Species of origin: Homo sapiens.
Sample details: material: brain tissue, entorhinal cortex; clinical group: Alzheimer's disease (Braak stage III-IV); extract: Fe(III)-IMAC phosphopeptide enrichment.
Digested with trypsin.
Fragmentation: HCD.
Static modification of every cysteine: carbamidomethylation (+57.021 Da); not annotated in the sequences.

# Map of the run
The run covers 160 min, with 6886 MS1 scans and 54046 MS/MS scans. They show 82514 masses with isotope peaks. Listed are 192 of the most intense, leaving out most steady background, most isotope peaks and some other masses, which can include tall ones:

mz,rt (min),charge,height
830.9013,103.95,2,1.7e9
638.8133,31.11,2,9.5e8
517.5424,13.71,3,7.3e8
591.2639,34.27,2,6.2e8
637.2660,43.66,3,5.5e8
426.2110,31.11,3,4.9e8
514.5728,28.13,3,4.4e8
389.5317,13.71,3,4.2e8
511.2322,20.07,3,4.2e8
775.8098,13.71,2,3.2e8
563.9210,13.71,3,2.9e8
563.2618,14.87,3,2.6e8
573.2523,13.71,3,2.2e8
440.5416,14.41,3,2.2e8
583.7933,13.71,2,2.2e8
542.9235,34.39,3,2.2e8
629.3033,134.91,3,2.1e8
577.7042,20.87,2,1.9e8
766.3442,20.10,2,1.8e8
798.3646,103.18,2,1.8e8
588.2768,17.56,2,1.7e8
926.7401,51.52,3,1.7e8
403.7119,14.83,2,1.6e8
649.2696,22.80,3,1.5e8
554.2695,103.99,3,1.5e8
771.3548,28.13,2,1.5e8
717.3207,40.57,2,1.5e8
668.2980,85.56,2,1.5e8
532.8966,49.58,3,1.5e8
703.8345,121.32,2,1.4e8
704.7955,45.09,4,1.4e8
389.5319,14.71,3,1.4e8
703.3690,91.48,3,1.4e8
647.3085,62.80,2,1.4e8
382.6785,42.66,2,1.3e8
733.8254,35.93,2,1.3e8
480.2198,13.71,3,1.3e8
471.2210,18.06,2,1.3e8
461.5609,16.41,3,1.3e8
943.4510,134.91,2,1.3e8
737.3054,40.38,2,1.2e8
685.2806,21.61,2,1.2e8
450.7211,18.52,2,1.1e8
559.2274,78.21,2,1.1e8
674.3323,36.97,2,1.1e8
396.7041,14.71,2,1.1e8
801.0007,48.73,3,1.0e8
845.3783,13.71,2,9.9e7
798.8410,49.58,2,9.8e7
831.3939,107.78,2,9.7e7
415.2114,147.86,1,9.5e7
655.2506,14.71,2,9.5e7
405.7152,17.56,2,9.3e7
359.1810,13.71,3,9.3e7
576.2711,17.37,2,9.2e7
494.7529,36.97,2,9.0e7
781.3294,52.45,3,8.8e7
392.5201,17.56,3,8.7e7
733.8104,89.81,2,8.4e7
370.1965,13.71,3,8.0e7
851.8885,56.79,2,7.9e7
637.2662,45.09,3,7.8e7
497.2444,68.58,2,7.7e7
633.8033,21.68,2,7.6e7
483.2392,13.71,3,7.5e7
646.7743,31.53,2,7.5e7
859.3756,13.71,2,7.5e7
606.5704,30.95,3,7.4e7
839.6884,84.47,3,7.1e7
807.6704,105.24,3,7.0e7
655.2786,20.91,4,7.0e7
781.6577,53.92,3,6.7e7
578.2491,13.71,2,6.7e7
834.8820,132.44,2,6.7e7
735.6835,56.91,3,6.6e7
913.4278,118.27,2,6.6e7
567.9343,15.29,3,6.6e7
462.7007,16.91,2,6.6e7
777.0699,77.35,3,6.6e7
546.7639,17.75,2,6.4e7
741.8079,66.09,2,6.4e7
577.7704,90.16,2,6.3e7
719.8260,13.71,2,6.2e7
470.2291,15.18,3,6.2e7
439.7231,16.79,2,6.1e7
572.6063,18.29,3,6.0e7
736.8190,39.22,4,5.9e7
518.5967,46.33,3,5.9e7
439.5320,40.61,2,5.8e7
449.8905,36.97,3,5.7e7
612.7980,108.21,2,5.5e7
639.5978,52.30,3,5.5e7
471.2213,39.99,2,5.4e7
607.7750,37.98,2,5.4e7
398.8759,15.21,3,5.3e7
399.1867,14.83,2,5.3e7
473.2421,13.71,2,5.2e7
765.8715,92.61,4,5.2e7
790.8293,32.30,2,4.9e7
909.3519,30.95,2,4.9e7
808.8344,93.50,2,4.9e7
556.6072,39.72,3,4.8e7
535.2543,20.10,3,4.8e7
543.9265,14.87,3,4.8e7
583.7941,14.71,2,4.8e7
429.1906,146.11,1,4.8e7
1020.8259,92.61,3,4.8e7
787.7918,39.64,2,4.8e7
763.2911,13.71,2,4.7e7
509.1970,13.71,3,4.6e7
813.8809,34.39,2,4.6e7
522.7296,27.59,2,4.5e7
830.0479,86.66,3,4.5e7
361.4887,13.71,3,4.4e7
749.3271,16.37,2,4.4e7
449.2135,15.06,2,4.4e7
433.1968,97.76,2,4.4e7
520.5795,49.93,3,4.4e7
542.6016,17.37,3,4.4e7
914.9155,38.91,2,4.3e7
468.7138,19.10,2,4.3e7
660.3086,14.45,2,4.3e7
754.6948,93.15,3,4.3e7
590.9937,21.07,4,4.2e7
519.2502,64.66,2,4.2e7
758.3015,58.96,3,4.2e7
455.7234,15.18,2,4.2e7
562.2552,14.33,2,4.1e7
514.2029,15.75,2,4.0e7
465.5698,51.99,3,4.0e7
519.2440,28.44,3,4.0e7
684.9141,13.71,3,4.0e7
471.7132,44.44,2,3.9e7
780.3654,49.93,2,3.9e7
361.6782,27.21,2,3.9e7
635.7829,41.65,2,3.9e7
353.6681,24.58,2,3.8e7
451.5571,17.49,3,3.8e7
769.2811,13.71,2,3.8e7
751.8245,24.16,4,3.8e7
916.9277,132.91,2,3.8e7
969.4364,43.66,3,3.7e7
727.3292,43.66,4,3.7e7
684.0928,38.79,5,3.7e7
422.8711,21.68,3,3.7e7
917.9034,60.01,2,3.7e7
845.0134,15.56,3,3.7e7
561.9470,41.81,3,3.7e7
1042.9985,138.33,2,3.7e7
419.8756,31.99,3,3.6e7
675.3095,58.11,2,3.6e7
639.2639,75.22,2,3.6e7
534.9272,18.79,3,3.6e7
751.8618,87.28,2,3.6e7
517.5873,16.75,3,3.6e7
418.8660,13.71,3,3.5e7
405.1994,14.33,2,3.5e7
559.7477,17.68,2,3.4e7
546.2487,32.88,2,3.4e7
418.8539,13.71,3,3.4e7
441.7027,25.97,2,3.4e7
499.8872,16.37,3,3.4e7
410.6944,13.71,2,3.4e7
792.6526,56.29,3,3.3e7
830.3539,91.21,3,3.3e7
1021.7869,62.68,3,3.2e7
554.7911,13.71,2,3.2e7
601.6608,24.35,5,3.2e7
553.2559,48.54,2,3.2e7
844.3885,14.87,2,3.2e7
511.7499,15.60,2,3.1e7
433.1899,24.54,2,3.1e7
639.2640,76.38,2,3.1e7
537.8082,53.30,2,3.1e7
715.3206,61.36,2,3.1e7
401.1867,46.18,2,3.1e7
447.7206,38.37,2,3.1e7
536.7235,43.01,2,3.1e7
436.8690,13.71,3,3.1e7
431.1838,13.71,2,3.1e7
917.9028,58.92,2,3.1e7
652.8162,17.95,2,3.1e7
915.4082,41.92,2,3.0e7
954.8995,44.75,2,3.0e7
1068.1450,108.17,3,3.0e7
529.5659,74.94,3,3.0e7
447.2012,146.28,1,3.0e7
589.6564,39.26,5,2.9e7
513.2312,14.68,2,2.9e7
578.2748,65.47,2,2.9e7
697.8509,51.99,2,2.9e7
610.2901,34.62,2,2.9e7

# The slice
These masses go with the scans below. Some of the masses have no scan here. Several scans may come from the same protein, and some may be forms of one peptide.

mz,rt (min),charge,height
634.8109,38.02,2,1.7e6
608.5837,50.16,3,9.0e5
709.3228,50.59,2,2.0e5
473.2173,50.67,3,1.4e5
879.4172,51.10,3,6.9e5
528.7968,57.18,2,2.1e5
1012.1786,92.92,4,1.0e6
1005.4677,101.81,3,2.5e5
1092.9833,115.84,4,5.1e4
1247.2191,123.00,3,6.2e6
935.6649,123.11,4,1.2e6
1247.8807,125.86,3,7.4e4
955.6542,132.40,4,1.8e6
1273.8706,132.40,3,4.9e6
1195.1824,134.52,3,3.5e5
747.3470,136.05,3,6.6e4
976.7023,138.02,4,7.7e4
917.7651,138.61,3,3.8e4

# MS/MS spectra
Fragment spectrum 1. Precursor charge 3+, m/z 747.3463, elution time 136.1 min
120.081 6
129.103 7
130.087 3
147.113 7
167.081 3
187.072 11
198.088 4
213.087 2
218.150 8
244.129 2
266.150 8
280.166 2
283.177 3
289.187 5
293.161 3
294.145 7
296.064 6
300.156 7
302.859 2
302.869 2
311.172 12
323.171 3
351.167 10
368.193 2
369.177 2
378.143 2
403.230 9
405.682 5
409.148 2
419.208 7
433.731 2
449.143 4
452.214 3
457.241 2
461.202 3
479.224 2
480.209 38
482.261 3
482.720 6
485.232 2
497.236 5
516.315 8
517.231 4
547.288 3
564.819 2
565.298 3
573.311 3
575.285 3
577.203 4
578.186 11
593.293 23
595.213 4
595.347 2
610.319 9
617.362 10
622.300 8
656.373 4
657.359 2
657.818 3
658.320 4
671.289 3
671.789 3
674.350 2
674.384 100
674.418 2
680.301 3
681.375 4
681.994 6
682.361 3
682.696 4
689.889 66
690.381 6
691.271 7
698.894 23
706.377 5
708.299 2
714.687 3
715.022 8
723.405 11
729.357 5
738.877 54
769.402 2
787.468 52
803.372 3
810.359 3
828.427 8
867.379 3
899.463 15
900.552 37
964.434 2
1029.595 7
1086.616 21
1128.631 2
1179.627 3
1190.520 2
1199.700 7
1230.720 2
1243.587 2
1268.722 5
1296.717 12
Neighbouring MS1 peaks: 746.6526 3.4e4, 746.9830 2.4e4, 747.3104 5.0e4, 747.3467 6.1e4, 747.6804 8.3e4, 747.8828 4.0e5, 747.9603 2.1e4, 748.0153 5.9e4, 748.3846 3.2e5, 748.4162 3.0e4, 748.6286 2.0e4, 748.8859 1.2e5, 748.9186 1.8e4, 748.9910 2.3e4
Peptide call: KDEWGLVAPIS[Phospho]PGPLT[Phospho]PM[Oxidation]R
Posterior probability: 0.90
Protein: Microtubule-associated protein 2 (MAP2, P11137)
Explained peaks:
244.129,b2+
405.682,y6++
419.208,y3+
433.731,y8-H3PO4++
482.720,y8++
517.231,y9-H3PO4++
622.300,y11-H3PO4++
657.818,y12-H3PO4++
658.320,y12-H3PO4++ 13C
671.289,y11++
671.789,y11++ 13C
714.687,p-H3PO4+++
729.357,b6+
769.402,y7-H3PO4+
810.359,y6+
828.427,b7+
867.379,y7+
899.463,b8+
964.434,y8+
1243.587,y11-H3PO4+

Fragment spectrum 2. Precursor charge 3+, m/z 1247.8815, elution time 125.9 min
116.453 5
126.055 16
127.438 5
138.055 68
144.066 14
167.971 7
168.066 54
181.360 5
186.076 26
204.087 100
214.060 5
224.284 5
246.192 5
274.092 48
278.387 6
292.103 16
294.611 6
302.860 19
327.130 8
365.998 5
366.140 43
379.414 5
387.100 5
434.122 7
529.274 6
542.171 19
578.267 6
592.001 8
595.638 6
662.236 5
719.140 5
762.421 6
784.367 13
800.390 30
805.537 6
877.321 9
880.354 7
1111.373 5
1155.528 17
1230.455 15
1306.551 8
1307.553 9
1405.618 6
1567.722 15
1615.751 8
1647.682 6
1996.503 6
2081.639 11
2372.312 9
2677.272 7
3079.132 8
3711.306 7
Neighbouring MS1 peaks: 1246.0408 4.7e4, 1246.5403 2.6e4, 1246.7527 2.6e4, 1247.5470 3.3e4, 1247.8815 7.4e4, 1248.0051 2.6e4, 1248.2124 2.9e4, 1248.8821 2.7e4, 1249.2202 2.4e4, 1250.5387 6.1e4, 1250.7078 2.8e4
Peptide call: ESQPS[Phospho]PPAQEAGYSTLAQSYPSDLPEEPSSPQER selected as M+2
Posterior probability: 0.20
Other contenders: ESQPSPPAQEAGYSTLAQSY[Phospho]PSDLPEEPSSPQER selected as M+2, probability 0.15; ESQPSPPAQEAGY[Phospho]STLAQSYPSDLPEEPSSPQER selected as M+2, probability 0.10; ES[Phospho]QPSPPAQEAGYSTLAQSYPSDLPEEPSSPQER selected as M+2, probability 0.05; none of these, probability 0.50
Localization is not certain.
Protein: Microtubule-associated protein 2 (MAP2, P11137), if the peptide is right
Explained peaks (first sequence):
327.130,b3-H2O+
529.274,y4+
578.267,y10++
784.367,y14++
800.390,y7+
1155.528,y10+
1567.722,y14+

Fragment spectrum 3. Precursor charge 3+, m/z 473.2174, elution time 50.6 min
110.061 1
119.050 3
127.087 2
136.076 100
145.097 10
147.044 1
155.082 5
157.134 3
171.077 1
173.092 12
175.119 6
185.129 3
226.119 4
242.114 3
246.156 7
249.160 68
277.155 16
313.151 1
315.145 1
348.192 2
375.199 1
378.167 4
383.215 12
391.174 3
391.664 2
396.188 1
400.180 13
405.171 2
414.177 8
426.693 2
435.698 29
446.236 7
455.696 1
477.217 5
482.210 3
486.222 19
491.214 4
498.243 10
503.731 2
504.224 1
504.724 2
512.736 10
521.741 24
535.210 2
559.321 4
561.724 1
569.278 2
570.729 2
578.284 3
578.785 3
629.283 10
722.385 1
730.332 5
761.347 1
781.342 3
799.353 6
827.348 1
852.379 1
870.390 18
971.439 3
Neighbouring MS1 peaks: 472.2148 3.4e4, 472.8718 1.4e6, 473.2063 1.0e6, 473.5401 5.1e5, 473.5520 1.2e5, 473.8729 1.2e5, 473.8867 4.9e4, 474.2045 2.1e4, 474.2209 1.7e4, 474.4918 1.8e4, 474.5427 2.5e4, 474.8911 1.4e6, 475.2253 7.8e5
Peptide call: SKSDT[Phospho]PYLAEAR
Posterior probability: 0.55
Other contenders: SKS[Phospho]DTPYLAEAR, probability 0.20; S[Phospho]KSDTPYLAEAR, probability 0.20
Localization is not certain.
Protein: Phosphatase and actin regulator 1 (PHACTR1, Q9C0D0)
Explained peaks (first sequence):
136.076,imm(Y)
175.119,y1+
246.156,y2+
348.192,internal-YLA
375.199,y3+
400.180,b4-H2O+
446.236,y4+
559.321,y5+
722.385,y6+
761.347,b7-H3PO4+

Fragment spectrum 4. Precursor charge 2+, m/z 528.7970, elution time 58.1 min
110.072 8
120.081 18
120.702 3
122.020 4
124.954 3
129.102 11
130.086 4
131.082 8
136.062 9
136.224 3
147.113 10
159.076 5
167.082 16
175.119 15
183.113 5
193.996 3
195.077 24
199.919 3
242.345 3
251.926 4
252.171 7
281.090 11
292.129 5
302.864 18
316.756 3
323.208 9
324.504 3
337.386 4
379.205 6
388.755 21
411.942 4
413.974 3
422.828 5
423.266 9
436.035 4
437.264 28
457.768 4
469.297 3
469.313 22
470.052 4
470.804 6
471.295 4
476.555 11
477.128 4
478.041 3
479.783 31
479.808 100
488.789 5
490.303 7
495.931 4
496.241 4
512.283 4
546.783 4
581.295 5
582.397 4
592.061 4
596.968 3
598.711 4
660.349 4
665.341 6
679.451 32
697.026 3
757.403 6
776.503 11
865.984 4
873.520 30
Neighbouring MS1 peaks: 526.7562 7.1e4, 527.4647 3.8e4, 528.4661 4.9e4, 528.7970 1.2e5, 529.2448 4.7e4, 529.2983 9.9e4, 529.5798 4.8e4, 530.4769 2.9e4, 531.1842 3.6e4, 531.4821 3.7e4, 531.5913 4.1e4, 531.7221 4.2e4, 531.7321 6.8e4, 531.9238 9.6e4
Peptide call: LS[Phospho]PPLPPKK
Posterior probability: 0.99
Protein: Phosphatase and actin regulator 1 (PHACTR1, Q9C0D0)
Explained peaks:
129.102,y1-H2O+
130.086,y1-NH3+
147.113,y1+
183.113,b2-H3PO4+
281.090,b2+
323.208,internal-PPK
388.755,y7++
423.266,y8-H3PO4++
469.313,y4+
479.808,p-H3PO4++
490.303,b5-H3PO4+
582.397,y5+
679.451,y6+
776.503,y7+

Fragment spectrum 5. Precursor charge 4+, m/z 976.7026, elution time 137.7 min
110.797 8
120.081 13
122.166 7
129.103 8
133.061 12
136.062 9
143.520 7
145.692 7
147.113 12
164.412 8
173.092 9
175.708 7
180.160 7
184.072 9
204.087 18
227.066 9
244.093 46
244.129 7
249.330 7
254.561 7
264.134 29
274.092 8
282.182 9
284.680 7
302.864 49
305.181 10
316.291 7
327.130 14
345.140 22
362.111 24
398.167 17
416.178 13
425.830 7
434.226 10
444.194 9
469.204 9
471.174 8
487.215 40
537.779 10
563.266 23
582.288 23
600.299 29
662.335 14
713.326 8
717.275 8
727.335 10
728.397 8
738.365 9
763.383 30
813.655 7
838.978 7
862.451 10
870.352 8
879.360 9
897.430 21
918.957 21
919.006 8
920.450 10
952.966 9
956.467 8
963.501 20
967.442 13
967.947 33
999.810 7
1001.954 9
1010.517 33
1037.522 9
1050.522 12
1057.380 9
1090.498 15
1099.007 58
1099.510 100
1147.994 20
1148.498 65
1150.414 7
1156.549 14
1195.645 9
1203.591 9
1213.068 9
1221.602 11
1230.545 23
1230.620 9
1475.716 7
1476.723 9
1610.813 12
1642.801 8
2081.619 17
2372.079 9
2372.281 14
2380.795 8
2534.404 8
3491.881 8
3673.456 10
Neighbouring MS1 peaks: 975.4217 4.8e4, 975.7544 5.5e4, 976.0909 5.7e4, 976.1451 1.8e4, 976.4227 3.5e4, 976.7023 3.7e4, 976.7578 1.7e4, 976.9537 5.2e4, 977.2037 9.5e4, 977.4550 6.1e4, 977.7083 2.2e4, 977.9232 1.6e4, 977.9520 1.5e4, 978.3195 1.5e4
Peptide call: DQTAALPLAAEETANLPPS[Phospho]PPPS[Phospho]PASEQTVTVEEASK
Posterior probability: 0.90
Protein: a variant or close relative of Microtubule-associated protein 2 (MAP2, P11137)
Explained peaks:
129.103,y1-H2O+
147.113,y1+
227.066,b2-NH3+
244.093,b2+
244.129,internal-TAA
282.182,internal-ALP
305.181,y3+
327.130,b3-H2O+
345.140,b3+
362.111,internal-PPS[Phospho]
398.167,b4-H2O+
416.178,b4+
434.226,y4+
469.204,b5-H2O+
487.215,b5+
563.266,y5+
582.288,b6-H2O+
600.299,b6+
662.335,y6+
738.365,y14++
763.383,y7+
862.451,y8+
963.501,y9+
967.442,y18++
1001.954,y19-H3PO4++
1099.007,y21-H3PO4++
1099.510,y21-H3PO4++ 13C
1147.994,y21++
1475.716,y14+
1476.723,y14+ 13C

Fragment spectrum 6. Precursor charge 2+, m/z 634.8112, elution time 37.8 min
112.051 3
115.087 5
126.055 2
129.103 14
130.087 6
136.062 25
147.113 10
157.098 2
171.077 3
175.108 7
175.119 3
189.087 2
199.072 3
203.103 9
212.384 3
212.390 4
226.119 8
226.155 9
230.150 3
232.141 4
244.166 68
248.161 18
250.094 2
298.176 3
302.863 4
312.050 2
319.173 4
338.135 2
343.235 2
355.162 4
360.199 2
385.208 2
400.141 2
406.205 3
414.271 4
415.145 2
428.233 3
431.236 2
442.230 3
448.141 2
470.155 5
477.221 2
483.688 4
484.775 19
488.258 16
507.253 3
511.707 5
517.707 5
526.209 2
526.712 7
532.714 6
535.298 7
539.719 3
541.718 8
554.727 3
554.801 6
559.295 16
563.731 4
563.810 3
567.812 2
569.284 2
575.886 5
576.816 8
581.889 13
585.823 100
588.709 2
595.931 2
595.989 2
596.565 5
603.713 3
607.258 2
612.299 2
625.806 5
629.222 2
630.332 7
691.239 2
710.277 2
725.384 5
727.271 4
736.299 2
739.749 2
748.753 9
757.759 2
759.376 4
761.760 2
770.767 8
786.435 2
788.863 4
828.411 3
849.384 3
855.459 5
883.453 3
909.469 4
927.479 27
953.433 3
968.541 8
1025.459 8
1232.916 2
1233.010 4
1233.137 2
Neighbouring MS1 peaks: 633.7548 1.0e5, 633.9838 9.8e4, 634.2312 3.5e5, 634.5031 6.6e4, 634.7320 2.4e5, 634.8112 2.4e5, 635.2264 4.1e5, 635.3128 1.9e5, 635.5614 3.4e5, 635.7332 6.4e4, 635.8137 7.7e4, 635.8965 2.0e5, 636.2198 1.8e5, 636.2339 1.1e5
Peptide call: TTIS[Phospho]DKEAVPK
Posterior probability: 0.99
Protein: Microtubule-associated protein 2 (MAP2, P11137)
Explained peaks:
129.103,y1-H2O+
130.087,y1-NH3+
147.113,y1+
175.108,a2+
203.103,b2+
226.155,y2-H2O+
244.166,y2+
298.176,b3-H2O+
343.235,y3+
385.208,b4-H3PO4+
414.271,y4+
428.233,y8-H3PO4++
477.221,y8++
484.775,y9-H3PO4++
535.298,y10-H3PO4++
585.823,p-H3PO4++
625.806,p-H2O++
786.435,y7+
828.411,b8-H3PO4+
855.459,y8-H3PO4+
927.479,b9-H3PO4+
953.433,y8+
968.541,y9-H3PO4+
1025.459,b9+

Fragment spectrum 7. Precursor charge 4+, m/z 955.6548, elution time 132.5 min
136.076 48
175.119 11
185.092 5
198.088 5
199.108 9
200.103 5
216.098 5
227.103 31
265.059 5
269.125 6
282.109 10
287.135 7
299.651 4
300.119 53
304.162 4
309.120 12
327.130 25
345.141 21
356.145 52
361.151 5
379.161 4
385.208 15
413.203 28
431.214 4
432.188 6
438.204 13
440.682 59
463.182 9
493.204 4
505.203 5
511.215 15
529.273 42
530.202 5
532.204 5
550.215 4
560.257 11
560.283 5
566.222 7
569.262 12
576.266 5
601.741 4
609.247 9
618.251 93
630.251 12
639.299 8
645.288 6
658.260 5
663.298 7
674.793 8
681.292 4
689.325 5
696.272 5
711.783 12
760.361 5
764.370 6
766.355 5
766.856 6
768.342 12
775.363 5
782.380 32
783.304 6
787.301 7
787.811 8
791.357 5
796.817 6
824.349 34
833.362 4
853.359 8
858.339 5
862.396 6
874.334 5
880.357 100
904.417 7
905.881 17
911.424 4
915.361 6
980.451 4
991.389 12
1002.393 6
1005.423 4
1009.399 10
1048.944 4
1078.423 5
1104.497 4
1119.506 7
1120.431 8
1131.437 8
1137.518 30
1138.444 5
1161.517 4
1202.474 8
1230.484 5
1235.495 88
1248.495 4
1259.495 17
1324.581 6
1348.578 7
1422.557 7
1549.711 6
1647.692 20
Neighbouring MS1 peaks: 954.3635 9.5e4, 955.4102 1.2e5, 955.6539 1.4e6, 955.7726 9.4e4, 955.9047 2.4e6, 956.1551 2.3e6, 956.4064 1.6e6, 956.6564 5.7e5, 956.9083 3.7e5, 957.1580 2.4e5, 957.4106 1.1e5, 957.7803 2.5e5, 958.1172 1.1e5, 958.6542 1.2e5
Peptide call: ESQPS[Phospho]PPAQEAGYSTLAQSYPSDLPEEPSS[Phospho]PQER
Posterior probability: 0.98
Protein: Microtubule-associated protein 2 (MAP2, P11137)
Explained peaks:
136.076,imm(Y)
175.119,y1+
185.092,internal-PS
198.088,internal-SQ-H2O
199.108,internal-PE-CO
200.103,internal-AQ
216.098,internal-SQ
227.103,internal-PE
265.059,internal-PS[Phospho]
282.109,internal-PSD-H2O
287.135,y2-NH3+
299.651,y5-H3PO4++
300.119,internal-PSD
304.162,y2+
327.130,b3-H2O+
345.141,b3+
356.145,internal-PEE
361.151,internal-QSY-H2O
379.161,internal-QSY
413.203,internal-PSDL
440.682,y7++
463.182,internal-YPSD
505.203,y8++
511.215,b5-H3PO4+
529.273,y4+
530.202,internal-PS[Phospho]PPA
569.262,y10-H3PO4++
609.247,y10-H2O++
618.251,y10++
639.299,internal-PSDLPE
658.260,internal-PS[Phospho]PPAQ
674.793,y11++
696.272,y5+
775.363,y14-H3PO4++
782.380,y7-H3PO4+
783.304,y6+
824.349,y14++
874.334,b8+
880.357,y7+
904.417,b9-H3PO4+
905.881,y15++
911.424,y8-H3PO4+
991.389,y8-H2O+
1002.393,b9+
1009.399,y8+
1048.944,y18++
1104.497,b11-H3PO4+
1120.431,y9-H2O+
1131.437,b10+
1137.518,y10-H3PO4+
1138.444,y9+
1161.517,b12-H3PO4+
1202.474,b11+
1235.495,y10+
1259.495,b12+
1324.581,b13-H3PO4+
1348.578,y11+
1422.557,b13+
1549.711,y14-H3PO4+
1647.692,y14+

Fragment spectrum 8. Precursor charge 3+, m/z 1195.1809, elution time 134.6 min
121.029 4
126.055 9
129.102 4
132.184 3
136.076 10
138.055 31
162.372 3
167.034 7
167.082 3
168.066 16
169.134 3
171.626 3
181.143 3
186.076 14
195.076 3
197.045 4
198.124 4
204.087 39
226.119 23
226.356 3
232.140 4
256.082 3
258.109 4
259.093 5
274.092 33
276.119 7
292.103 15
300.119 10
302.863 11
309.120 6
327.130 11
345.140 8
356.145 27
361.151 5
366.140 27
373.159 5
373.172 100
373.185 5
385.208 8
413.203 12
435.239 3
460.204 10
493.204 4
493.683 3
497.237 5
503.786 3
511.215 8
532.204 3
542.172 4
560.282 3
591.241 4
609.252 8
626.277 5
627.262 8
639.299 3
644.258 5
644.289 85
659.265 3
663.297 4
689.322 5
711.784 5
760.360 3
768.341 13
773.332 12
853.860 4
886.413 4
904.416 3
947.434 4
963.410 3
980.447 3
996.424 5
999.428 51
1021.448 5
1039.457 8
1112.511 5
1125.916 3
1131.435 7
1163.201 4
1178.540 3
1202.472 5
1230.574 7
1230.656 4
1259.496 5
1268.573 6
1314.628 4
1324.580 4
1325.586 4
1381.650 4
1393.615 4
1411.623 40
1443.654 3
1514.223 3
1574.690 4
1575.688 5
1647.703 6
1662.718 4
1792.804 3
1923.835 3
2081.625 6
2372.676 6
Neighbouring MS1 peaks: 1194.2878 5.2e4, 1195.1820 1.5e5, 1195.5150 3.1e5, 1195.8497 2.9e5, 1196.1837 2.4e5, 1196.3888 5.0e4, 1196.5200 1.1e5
Relative to scan 7, the neutral mass is about 236.07 Da lighter. The peaks in common include that scan's b3+, b10+, b11+ and b12+. Shifted by that mass: that scan's y5+ to 460.204 (y4+ here), y7+ to 644.289 (y6+ here), y8+ to 773.332 (y7+ here), y10+ to 999.428 (y9+ here), y11+ to 1112.511 (y10+ here).
Peptide call: ESQPS[Phospho]PPAQEAGYSTLAQSYPSDLPEEPSSPQE
Posterior probability: 0.98
Protein: Microtubule-associated protein 2 (MAP2, P11137)
Explained peaks:
136.076,imm(Y)
198.124,internal-QP-CO
226.119,internal-QP
258.109,y2-H2O+
259.093,y2-NH3+
276.119,y2+
300.119,internal-PSD
327.130,b3-H2O+
345.140,b3+
356.145,y3-NH3+
373.172,y3+
413.203,internal-PSDL
460.204,y4+
497.237,internal-PAQEA
511.215,b5-H3PO4+
626.277,y6-H2O+
627.262,y6-NH3+
639.299,internal-PSDLPE
644.289,y6+
773.332,y7+
904.416,b9-H3PO4+
999.428,y9+
1112.511,y10+
1131.435,b10+
1202.472,b11+
1259.496,b12+
1324.580,b13-H3PO4+
1325.586,b13-H3PO4+ 13C
1393.615,y13-H2O+
1411.623,y13+
1574.690,y14+
1575.688,y14+ 13C

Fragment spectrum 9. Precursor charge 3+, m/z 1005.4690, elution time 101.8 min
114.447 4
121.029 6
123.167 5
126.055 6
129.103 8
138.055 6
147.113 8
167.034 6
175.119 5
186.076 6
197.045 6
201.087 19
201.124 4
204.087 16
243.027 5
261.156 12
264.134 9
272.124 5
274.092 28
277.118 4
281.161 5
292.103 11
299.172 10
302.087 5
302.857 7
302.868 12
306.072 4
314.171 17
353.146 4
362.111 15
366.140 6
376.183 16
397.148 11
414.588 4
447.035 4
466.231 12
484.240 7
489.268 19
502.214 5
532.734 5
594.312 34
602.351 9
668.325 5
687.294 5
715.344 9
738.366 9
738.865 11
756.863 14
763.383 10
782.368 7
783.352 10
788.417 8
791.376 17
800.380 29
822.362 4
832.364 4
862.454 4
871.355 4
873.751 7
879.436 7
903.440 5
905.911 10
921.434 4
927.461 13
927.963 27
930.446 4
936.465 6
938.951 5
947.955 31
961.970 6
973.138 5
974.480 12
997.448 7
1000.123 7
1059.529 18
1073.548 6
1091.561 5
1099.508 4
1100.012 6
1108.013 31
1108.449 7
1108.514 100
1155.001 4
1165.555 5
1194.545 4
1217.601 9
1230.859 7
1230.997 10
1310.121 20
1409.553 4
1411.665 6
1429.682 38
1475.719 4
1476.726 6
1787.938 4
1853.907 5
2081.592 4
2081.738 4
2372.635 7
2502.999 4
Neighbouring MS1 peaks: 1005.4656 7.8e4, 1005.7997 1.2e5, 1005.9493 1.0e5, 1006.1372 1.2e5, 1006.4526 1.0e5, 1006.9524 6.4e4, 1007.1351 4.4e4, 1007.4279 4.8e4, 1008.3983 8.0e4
Against scan 5, this peptide measures about 889.40 Da lighter. Shared peaks include that scan's y1+, y7+, y8+, y14+ and y14++.
Peptide call: AAEETANLPPS[Phospho]PPPSPASEQTVTVEEASK
Posterior probability: 0.90
Protein: a variant or close relative of Microtubule-associated protein 2 (MAP2, P11137)
Explained peaks:
129.103,y1-H2O+
147.113,y1+
272.124,b3+
502.214,b5+
687.294,b7+
738.366,y14++
738.865,y14++ 13C
763.383,y7+
782.368,b8-H2O+
783.352,b8-NH3+
800.380,b8+
862.454,y8+
927.461,y18++
927.963,y18++ 13C
961.970,y19-H3PO4++
1073.548,y10-H2O+
1091.561,y10+
1099.508,y21-NH3++
1100.012,y21-NH3++ 13C
1108.013,y21++
1475.719,y14+
1476.726,y14+ 13C
1853.907,y18+

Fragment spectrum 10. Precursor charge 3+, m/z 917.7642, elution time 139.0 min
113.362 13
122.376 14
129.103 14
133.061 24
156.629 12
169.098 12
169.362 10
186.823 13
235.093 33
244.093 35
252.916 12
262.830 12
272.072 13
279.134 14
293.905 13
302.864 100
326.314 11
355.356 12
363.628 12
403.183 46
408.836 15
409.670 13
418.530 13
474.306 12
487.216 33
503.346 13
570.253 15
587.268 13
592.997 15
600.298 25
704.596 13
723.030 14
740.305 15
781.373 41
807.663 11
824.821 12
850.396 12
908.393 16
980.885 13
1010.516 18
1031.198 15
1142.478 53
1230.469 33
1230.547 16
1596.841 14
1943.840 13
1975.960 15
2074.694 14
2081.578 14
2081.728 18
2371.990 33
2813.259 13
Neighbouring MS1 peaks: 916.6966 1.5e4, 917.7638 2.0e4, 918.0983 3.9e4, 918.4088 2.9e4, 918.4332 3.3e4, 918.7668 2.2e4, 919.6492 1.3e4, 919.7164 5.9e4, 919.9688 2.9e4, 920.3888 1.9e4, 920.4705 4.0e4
Against scan 5, the neutral mass is about 1152.51 Da lighter. The peaks in common include that scan's b2+, b5+ and b6+.
Peptide call: DQTAALPLAAEETANLPPS[Phospho]PPPSPASE
Posterior probability: 0.90
Protein: Microtubule-associated protein 2 (MAP2, P11137)
Explained peaks:
235.093,y2+
244.093,b2+
403.183,y4+
487.216,b5+
587.268,y6+
600.298,b6+
781.373,y8+
850.396,y9-H3PO4+
1142.478,y11+

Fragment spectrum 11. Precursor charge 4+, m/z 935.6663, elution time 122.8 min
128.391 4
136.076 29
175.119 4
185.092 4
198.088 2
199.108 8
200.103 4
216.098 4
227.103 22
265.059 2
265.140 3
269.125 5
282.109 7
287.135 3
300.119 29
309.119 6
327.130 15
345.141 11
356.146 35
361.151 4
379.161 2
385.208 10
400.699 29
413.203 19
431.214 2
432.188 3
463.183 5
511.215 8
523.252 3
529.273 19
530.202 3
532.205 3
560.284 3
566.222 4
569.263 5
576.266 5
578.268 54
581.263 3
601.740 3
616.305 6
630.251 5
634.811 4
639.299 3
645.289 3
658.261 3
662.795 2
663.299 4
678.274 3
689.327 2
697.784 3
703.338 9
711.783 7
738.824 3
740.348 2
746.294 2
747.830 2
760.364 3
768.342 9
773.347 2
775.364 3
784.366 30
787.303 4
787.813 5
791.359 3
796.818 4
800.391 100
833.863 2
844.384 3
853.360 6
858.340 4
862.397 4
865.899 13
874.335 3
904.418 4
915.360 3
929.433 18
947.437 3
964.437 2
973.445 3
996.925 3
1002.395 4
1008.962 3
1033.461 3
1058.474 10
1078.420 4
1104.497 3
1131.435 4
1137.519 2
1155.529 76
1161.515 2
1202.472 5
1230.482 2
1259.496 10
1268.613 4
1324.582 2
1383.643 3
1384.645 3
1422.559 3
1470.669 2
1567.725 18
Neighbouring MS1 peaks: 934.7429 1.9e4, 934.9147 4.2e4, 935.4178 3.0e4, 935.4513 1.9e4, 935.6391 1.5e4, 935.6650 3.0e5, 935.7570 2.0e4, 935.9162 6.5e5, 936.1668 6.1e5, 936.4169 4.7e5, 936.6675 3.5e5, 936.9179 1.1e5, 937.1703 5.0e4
Compared with scan 7, the neutral mass is about 79.95 Da lighter. The peaks in common include that scan's b8+, b9+, b10+, b11+, b12+, b13+, y1+ and y4+. Shifted by that mass, divided by the ion's charge: scan 7's y5+ to 616.305, y6+ to 703.338, y7+ to 800.391, y7++ to 400.699, y8+ to 929.433.
Peptide call: ESQPS[Phospho]PPAQEAGYSTLAQSYPSDLPEEPSSPQER
Posterior probability: 0.98
Protein: Microtubule-associated protein 2 (MAP2, P11137)
Explained peaks:
136.076,imm(Y)
175.119,y1+
185.092,internal-PS
198.088,internal-SQ-H2O
199.108,internal-PE-CO
200.103,internal-AQ
216.098,internal-SQ
227.103,internal-PE
265.059,internal-PS[Phospho]
265.140,y4++
282.109,internal-PSD-H2O
287.135,y2-NH3+
300.119,internal-PSD
327.130,b3-H2O+
345.141,b3+
356.146,internal-PEE
361.151,internal-QSY-H2O
379.161,internal-QSY
400.699,y7++
413.203,internal-PSDL
463.183,internal-YPSD
511.215,b5-H3PO4+
523.252,internal-PPAQE
529.273,y4+
530.202,internal-PS[Phospho]PPA
569.263,y10-H2O++
578.268,y10++
616.305,y5+
634.811,y11++
639.299,internal-PSDLPE
658.261,internal-PS[Phospho]PPAQ
703.338,y6+
775.364,y14-H2O++
784.366,y14++
800.391,y7+
865.899,y15++
874.335,b8+
904.418,b9-H3PO4+
929.433,y8+
964.437,y17-H2O++
973.445,y17++
1002.395,b9+
1008.962,y18++
1033.461,b10-H3PO4+
1058.474,y9+
1104.497,b11-H3PO4+
1131.435,b10+
1137.519,y10-H2O+
1155.529,y10+
1161.515,b12-H3PO4+
1202.472,b11+
1259.496,b12+
1268.613,y11+
1324.582,b13-H3PO4+
1383.643,y12+
1384.645,y12+ 13C
1422.559,b13+
1470.669,y13+
1567.725,y14+

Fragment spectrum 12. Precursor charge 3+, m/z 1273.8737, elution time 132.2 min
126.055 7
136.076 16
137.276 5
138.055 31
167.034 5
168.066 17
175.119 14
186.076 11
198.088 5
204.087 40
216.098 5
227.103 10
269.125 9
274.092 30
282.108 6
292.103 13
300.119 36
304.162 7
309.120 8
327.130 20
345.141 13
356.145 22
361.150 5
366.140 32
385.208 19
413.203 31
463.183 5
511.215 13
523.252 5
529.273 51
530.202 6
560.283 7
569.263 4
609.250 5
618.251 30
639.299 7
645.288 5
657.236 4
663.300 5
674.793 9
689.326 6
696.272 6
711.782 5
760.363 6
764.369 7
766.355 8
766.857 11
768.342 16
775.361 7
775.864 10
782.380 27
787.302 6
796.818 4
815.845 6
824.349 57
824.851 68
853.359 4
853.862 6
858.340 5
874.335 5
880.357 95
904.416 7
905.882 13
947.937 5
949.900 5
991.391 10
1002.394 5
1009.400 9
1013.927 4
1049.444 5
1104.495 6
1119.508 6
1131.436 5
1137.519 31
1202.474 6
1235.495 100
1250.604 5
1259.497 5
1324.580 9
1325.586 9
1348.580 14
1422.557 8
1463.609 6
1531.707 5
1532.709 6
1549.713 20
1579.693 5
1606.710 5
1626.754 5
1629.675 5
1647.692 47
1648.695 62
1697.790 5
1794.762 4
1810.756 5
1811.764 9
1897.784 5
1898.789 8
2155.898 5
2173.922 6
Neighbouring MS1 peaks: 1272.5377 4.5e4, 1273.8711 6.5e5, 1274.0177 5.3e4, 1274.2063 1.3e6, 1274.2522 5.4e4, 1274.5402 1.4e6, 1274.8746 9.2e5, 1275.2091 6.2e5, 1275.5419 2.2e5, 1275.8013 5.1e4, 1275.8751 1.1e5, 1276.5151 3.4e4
The same neutral mass as scan 7, in a different charge state and at about the same time. The peaks in common include scan 7's y8+, y10+, y10++, y11+, y11++, y14+, y14++ and y15++.
Peptide call: ESQPS[Phospho]PPAQEAGYSTLAQSYPSDLPEEPSS[Phospho]PQER
Posterior probability: 0.95
Protein: Microtubule-associated protein 2 (MAP2, P11137)
Explained peaks:
136.076,imm(Y)
175.119,y1+
198.088,internal-SQ-H2O
216.098,internal-SQ
227.103,internal-PE
282.108,internal-PSD-H2O
300.119,internal-PSD
304.162,y2+
327.130,b3-H2O+
345.141,b3+
356.145,internal-PEE
413.203,internal-PSDL
463.183,internal-YPSD
511.215,b5-H3PO4+
523.252,internal-PPAQE
529.273,y4+
530.202,internal-PS[Phospho]PPA
569.263,y10-H3PO4++
609.250,y10-H2O++
618.251,y10++
639.299,internal-PSDLPE
674.793,y11++
696.272,y5+
775.361,y14-H3PO4++
775.864,y14-H3PO4++ 13C
782.380,y7-H3PO4+
824.349,y14++
824.851,y14++ 13C
874.335,b8+
880.357,y7+
904.416,b9-H3PO4+
905.882,y15++
991.391,y8-H2O+
1002.394,b9+
1009.400,y8+
1104.495,b11-H3PO4+
1131.436,b10+
1137.519,y10-H3PO4+
1202.474,b11+
1235.495,y10+
1250.604,y11-H3PO4+
1259.497,b12+
1324.580,b13-H3PO4+
1325.586,b13-H3PO4+ 13C
1348.580,y11+
1422.557,b13+
1463.609,y12+
1549.713,y14-H3PO4+
1629.675,y14-H2O+
1647.692,y14+
1648.695,y14+ 13C
1794.762,b17+
1810.756,y15+
1811.764,y15+ 13C
1897.784,y16+
1898.789,y16+ 13C
2155.898,b20-NH3+

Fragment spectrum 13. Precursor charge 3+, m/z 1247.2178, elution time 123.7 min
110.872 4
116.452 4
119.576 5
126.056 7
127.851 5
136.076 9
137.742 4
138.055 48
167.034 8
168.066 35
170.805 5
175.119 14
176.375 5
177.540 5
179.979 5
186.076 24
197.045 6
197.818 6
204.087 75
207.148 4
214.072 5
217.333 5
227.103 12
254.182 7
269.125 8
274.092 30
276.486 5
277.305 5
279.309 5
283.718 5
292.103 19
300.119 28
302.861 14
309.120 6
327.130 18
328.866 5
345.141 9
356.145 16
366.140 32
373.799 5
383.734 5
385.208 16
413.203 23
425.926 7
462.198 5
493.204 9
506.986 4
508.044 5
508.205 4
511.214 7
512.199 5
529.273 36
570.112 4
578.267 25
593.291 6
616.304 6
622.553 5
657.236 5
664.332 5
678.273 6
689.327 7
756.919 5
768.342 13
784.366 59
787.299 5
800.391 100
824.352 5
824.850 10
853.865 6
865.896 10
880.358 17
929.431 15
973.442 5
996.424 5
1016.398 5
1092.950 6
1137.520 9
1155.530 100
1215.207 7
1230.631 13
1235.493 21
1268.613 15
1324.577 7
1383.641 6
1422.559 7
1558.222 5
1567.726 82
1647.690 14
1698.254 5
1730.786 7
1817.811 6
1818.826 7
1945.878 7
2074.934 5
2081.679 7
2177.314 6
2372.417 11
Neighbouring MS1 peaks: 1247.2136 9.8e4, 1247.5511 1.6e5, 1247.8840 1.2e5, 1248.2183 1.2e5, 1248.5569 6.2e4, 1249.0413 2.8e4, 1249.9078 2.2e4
Same neutral mass as scan 11, in a different charge state. Shared peaks include that scan's y10+, y10++, y11+, y12+, y14+, y14++, y15++ and y17++.
Peptide call: ESQPS[Phospho]PPAQEAGYSTLAQSYPSDLPEEPSSPQER
Posterior probability: 0.75
Other contenders: ESQPSPPAQEAGY[Phospho]STLAQSYPSDLPEEPSSPQER, probability 0.05; ESQPSPPAQEAGYS[Phospho]TLAQSYPSDLPEEPSSPQER, probability 0.05; none of these, probability 0.15
Localization is not certain.
Protein: Microtubule-associated protein 2 (MAP2, P11137)
Explained peaks (first sequence):
136.076,imm(Y)
175.119,y1+
227.103,internal-PE
300.119,internal-PSD
327.130,b3-H2O+
345.141,b3+
356.145,internal-PEE
413.203,internal-PSDL
511.214,b5-H3PO4+
529.273,y4+
578.267,y10++
616.304,y5+
784.366,y14++
800.391,y7+
865.896,y15++
929.431,y8+
973.442,y17++
1137.520,y10-H2O+
1155.530,y10+
1268.613,y11+
1324.577,b13-H3PO4+
1383.641,y12+
1422.559,b13+
1567.726,y14+
1698.254,y31++
1730.786,y15+
1817.811,y16+
1818.826,y16+ 13C
1945.878,y17+
2074.934,b20-H3PO4+

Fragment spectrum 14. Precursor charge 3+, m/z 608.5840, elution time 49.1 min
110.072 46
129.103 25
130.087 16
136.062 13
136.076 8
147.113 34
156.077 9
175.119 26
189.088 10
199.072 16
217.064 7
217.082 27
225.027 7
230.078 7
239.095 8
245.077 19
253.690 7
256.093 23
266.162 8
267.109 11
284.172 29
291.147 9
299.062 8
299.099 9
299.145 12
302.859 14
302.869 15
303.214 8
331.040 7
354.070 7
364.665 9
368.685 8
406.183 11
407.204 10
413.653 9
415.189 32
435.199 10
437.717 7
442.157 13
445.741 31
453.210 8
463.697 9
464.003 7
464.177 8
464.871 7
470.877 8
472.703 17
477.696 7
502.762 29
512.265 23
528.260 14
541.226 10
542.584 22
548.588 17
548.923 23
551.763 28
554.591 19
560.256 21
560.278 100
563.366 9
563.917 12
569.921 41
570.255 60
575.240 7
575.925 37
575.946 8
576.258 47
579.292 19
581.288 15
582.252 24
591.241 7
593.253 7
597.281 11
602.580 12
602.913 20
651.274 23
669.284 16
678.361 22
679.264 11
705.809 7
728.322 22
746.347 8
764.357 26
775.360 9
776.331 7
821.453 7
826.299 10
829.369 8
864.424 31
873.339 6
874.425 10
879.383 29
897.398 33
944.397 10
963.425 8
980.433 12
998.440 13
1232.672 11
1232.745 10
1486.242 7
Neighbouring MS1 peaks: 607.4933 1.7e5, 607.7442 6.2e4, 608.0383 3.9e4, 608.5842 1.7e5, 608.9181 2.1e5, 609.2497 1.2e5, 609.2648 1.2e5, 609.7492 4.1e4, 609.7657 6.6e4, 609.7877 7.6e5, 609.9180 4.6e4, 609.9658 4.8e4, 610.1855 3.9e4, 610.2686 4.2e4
Peptide call: ESVHESIDTM[Oxidation]S[Phospho]PMHK
Posterior probability: 0.85
Other contenders: ESVHESIDTMS[Phospho]PM[Oxidation]HK, probability 0.15
Localization is not certain.
Protein: Microtubule-associated protein 2 (MAP2, P11137)
Explained peaks (first sequence):
110.072,imm(H)
129.103,y1-H2O+
130.087,y1-NH3+
147.113,y1+
189.088,a2+
199.072,b2-H2O+
217.082,b2+
266.162,y2-H2O+
284.172,y2+
291.147,y5-H3PO4++
364.665,y6-H3PO4++
413.653,y6++
415.189,y7-H3PO4++
435.199,b4-H2O+
453.210,b4+
464.177,y7++
472.703,y8-H3PO4++
512.265,y4+
575.925,p-H3PO4+++
576.258,p-H3PO4+++ 13C
581.288,y5-H3PO4+
582.252,b5+
602.580,p-H2O+++
602.913,p-NH3+++
651.274,b6-H2O+
669.284,b6+
679.264,y5+
705.809,y12-H3PO4++
728.322,y6-H3PO4+
764.357,b7-H2O+
826.299,y6+
829.369,y7-H3PO4+
879.383,b8-H2O+
897.398,b8+
944.397,y8-H3PO4+
980.433,b9-H2O+
998.440,b9+

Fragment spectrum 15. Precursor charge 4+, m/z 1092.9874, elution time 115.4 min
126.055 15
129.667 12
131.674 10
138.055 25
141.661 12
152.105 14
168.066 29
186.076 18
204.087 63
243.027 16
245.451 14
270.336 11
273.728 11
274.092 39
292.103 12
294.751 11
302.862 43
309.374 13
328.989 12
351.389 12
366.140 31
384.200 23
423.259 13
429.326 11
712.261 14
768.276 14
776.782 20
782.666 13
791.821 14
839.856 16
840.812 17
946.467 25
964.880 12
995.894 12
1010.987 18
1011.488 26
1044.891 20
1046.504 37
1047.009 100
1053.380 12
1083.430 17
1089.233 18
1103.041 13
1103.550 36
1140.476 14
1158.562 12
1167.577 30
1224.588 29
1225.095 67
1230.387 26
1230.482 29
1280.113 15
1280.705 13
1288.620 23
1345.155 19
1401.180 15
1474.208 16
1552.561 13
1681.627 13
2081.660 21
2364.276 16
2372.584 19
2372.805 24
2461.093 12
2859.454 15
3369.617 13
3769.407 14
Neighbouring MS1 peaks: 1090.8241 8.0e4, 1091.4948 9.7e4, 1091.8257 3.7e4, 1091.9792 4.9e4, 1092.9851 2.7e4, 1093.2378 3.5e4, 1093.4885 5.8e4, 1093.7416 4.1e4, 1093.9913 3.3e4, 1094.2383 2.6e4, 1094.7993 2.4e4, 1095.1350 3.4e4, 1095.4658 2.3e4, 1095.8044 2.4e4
Peptide call: S[Phospho]RSAPDGGDEENQEQLQDQIAEGSSIEEEEKTDNATLLR
Posterior probability: 0.50
Other contenders: SRS[Phospho]APDGGDEENQEQLQDQIAEGSSIEEEEKTDNATLLR, probability 0.35
Localization is not certain.
Protein: WD repeat and FYVE domain-containing protein 3 (WDFY3, Q8IZQ1)
Explained peaks (first sequence):
384.200,b4-H3PO4+
712.261,b13++
768.276,b14-NH3++
776.782,b14++
791.821,b15-H3PO4++
840.812,b15++
946.467,y17++
1010.987,y18++
1011.488,y18++ 13C
1046.504,y19++
1083.430,b11-H3PO4+
1103.041,y20++
1158.562,y21-NH3++
1224.588,y22++
1225.095,y22++ 13C
1280.113,y23-NH3++
1288.620,y23++
1345.155,y24++
1552.561,b14+

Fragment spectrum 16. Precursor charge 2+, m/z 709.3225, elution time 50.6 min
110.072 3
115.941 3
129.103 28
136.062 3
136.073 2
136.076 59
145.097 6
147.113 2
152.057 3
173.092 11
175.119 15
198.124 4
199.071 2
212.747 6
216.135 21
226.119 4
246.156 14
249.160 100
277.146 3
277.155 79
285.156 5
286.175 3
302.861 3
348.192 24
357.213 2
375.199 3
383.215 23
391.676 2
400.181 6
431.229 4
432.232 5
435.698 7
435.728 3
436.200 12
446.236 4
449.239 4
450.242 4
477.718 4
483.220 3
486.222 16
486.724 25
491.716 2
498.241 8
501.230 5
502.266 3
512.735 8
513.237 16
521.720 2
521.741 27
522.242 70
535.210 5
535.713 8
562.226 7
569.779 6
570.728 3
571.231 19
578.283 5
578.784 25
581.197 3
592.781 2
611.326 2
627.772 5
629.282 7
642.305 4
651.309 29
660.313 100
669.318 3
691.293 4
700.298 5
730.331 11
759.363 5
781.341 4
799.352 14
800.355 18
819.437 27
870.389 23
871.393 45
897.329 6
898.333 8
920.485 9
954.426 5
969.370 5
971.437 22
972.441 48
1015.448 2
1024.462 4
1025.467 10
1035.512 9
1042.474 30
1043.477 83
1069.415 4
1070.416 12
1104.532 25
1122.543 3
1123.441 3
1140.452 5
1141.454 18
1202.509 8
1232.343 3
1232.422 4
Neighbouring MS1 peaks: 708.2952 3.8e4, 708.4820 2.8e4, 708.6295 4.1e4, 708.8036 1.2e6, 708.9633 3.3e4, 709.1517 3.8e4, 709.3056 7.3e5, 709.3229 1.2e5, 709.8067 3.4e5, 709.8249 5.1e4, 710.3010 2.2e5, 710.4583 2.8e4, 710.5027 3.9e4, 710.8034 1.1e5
Peptide call: SKS[Phospho]DTPYLAEAR
Posterior probability: 0.95
Protein: Phosphatase and actin regulator 1 (PHACTR1, Q9C0D0)
Explained peaks:
136.076,imm(Y)
175.119,y1+
198.124,b2-H2O+
216.135,b2+
246.156,y2+
285.156,b3-H3PO4+
375.199,y3+
400.181,b4-H3PO4+
446.236,y4+
501.230,b5-H3PO4+
581.197,b5-H2O+
819.437,y7+
920.485,y8+
1035.512,y9+
1104.532,y10-H3PO4+
1202.509,y10+

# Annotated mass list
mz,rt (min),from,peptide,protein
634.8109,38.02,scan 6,TTIS[Phospho]DKEAVPK,MAP2
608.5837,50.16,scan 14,ESVHESIDTM[Oxidation]S[Phospho]PMHK (site uncertain),MAP2
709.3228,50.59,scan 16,SKS[Phospho]DTPYLAEAR,PHACTR1
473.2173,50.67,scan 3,SKSDT[Phospho]PYLAEAR (site uncertain),PHACTR1
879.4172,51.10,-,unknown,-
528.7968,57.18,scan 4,LS[Phospho]PPLPPKK,PHACTR1
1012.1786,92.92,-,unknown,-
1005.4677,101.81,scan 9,AAEETANLPPS[Phospho]PPPSPASEQTVTVEEASK,a variant or close relative of MAP2
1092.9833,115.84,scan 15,S[Phospho]RSAPDGGDEENQEQLQDQIAEGSSIEEEEKTDNATLLR (site uncertain),WDFY3
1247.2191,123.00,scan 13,ESQPS[Phospho]PPAQEAGYSTLAQSYPSDLPEEPSSPQER (site uncertain),MAP2
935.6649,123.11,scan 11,ESQPS[Phospho]PPAQEAGYSTLAQSYPSDLPEEPSSPQER,MAP2
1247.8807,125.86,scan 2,ESQPS[Phospho]PPAQEAGYSTLAQSYPSDLPEEPSSPQER selected as M+2 (only a guess),"MAP2, if the peptide is right"
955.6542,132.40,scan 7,ESQPS[Phospho]PPAQEAGYSTLAQSYPSDLPEEPSS[Phospho]PQER,MAP2
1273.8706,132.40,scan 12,ESQPS[Phospho]PPAQEAGYSTLAQSYPSDLPEEPSS[Phospho]PQER,MAP2
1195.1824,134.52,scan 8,ESQPS[Phospho]PPAQEAGYSTLAQSYPSDLPEEPSSPQE,MAP2
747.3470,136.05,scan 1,KDEWGLVAPIS[Phospho]PGPLT[Phospho]PM[Oxidation]R,MAP2
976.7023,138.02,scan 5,DQTAALPLAAEETANLPPS[Phospho]PPPS[Phospho]PASEQTVTVEEASK,a variant or close relative of MAP2
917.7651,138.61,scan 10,DQTAALPLAAEETANLPPS[Phospho]PPPSPASE,MAP2

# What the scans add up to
- Scans 1, 5, 6, 7, 8, 9, 10, 11, 12, 13 and 14: 8 peptides of Microtubule-associated protein 2 (MAP2, P11137) or of its close relatives. Scan 2 may belong here too.
- Scans 3, 4 and 16: 2 peptides of Phosphatase and actin regulator 1 (PHACTR1, Q9C0D0). These scans cover residues 65-76 and 236-244 of its 580 residues.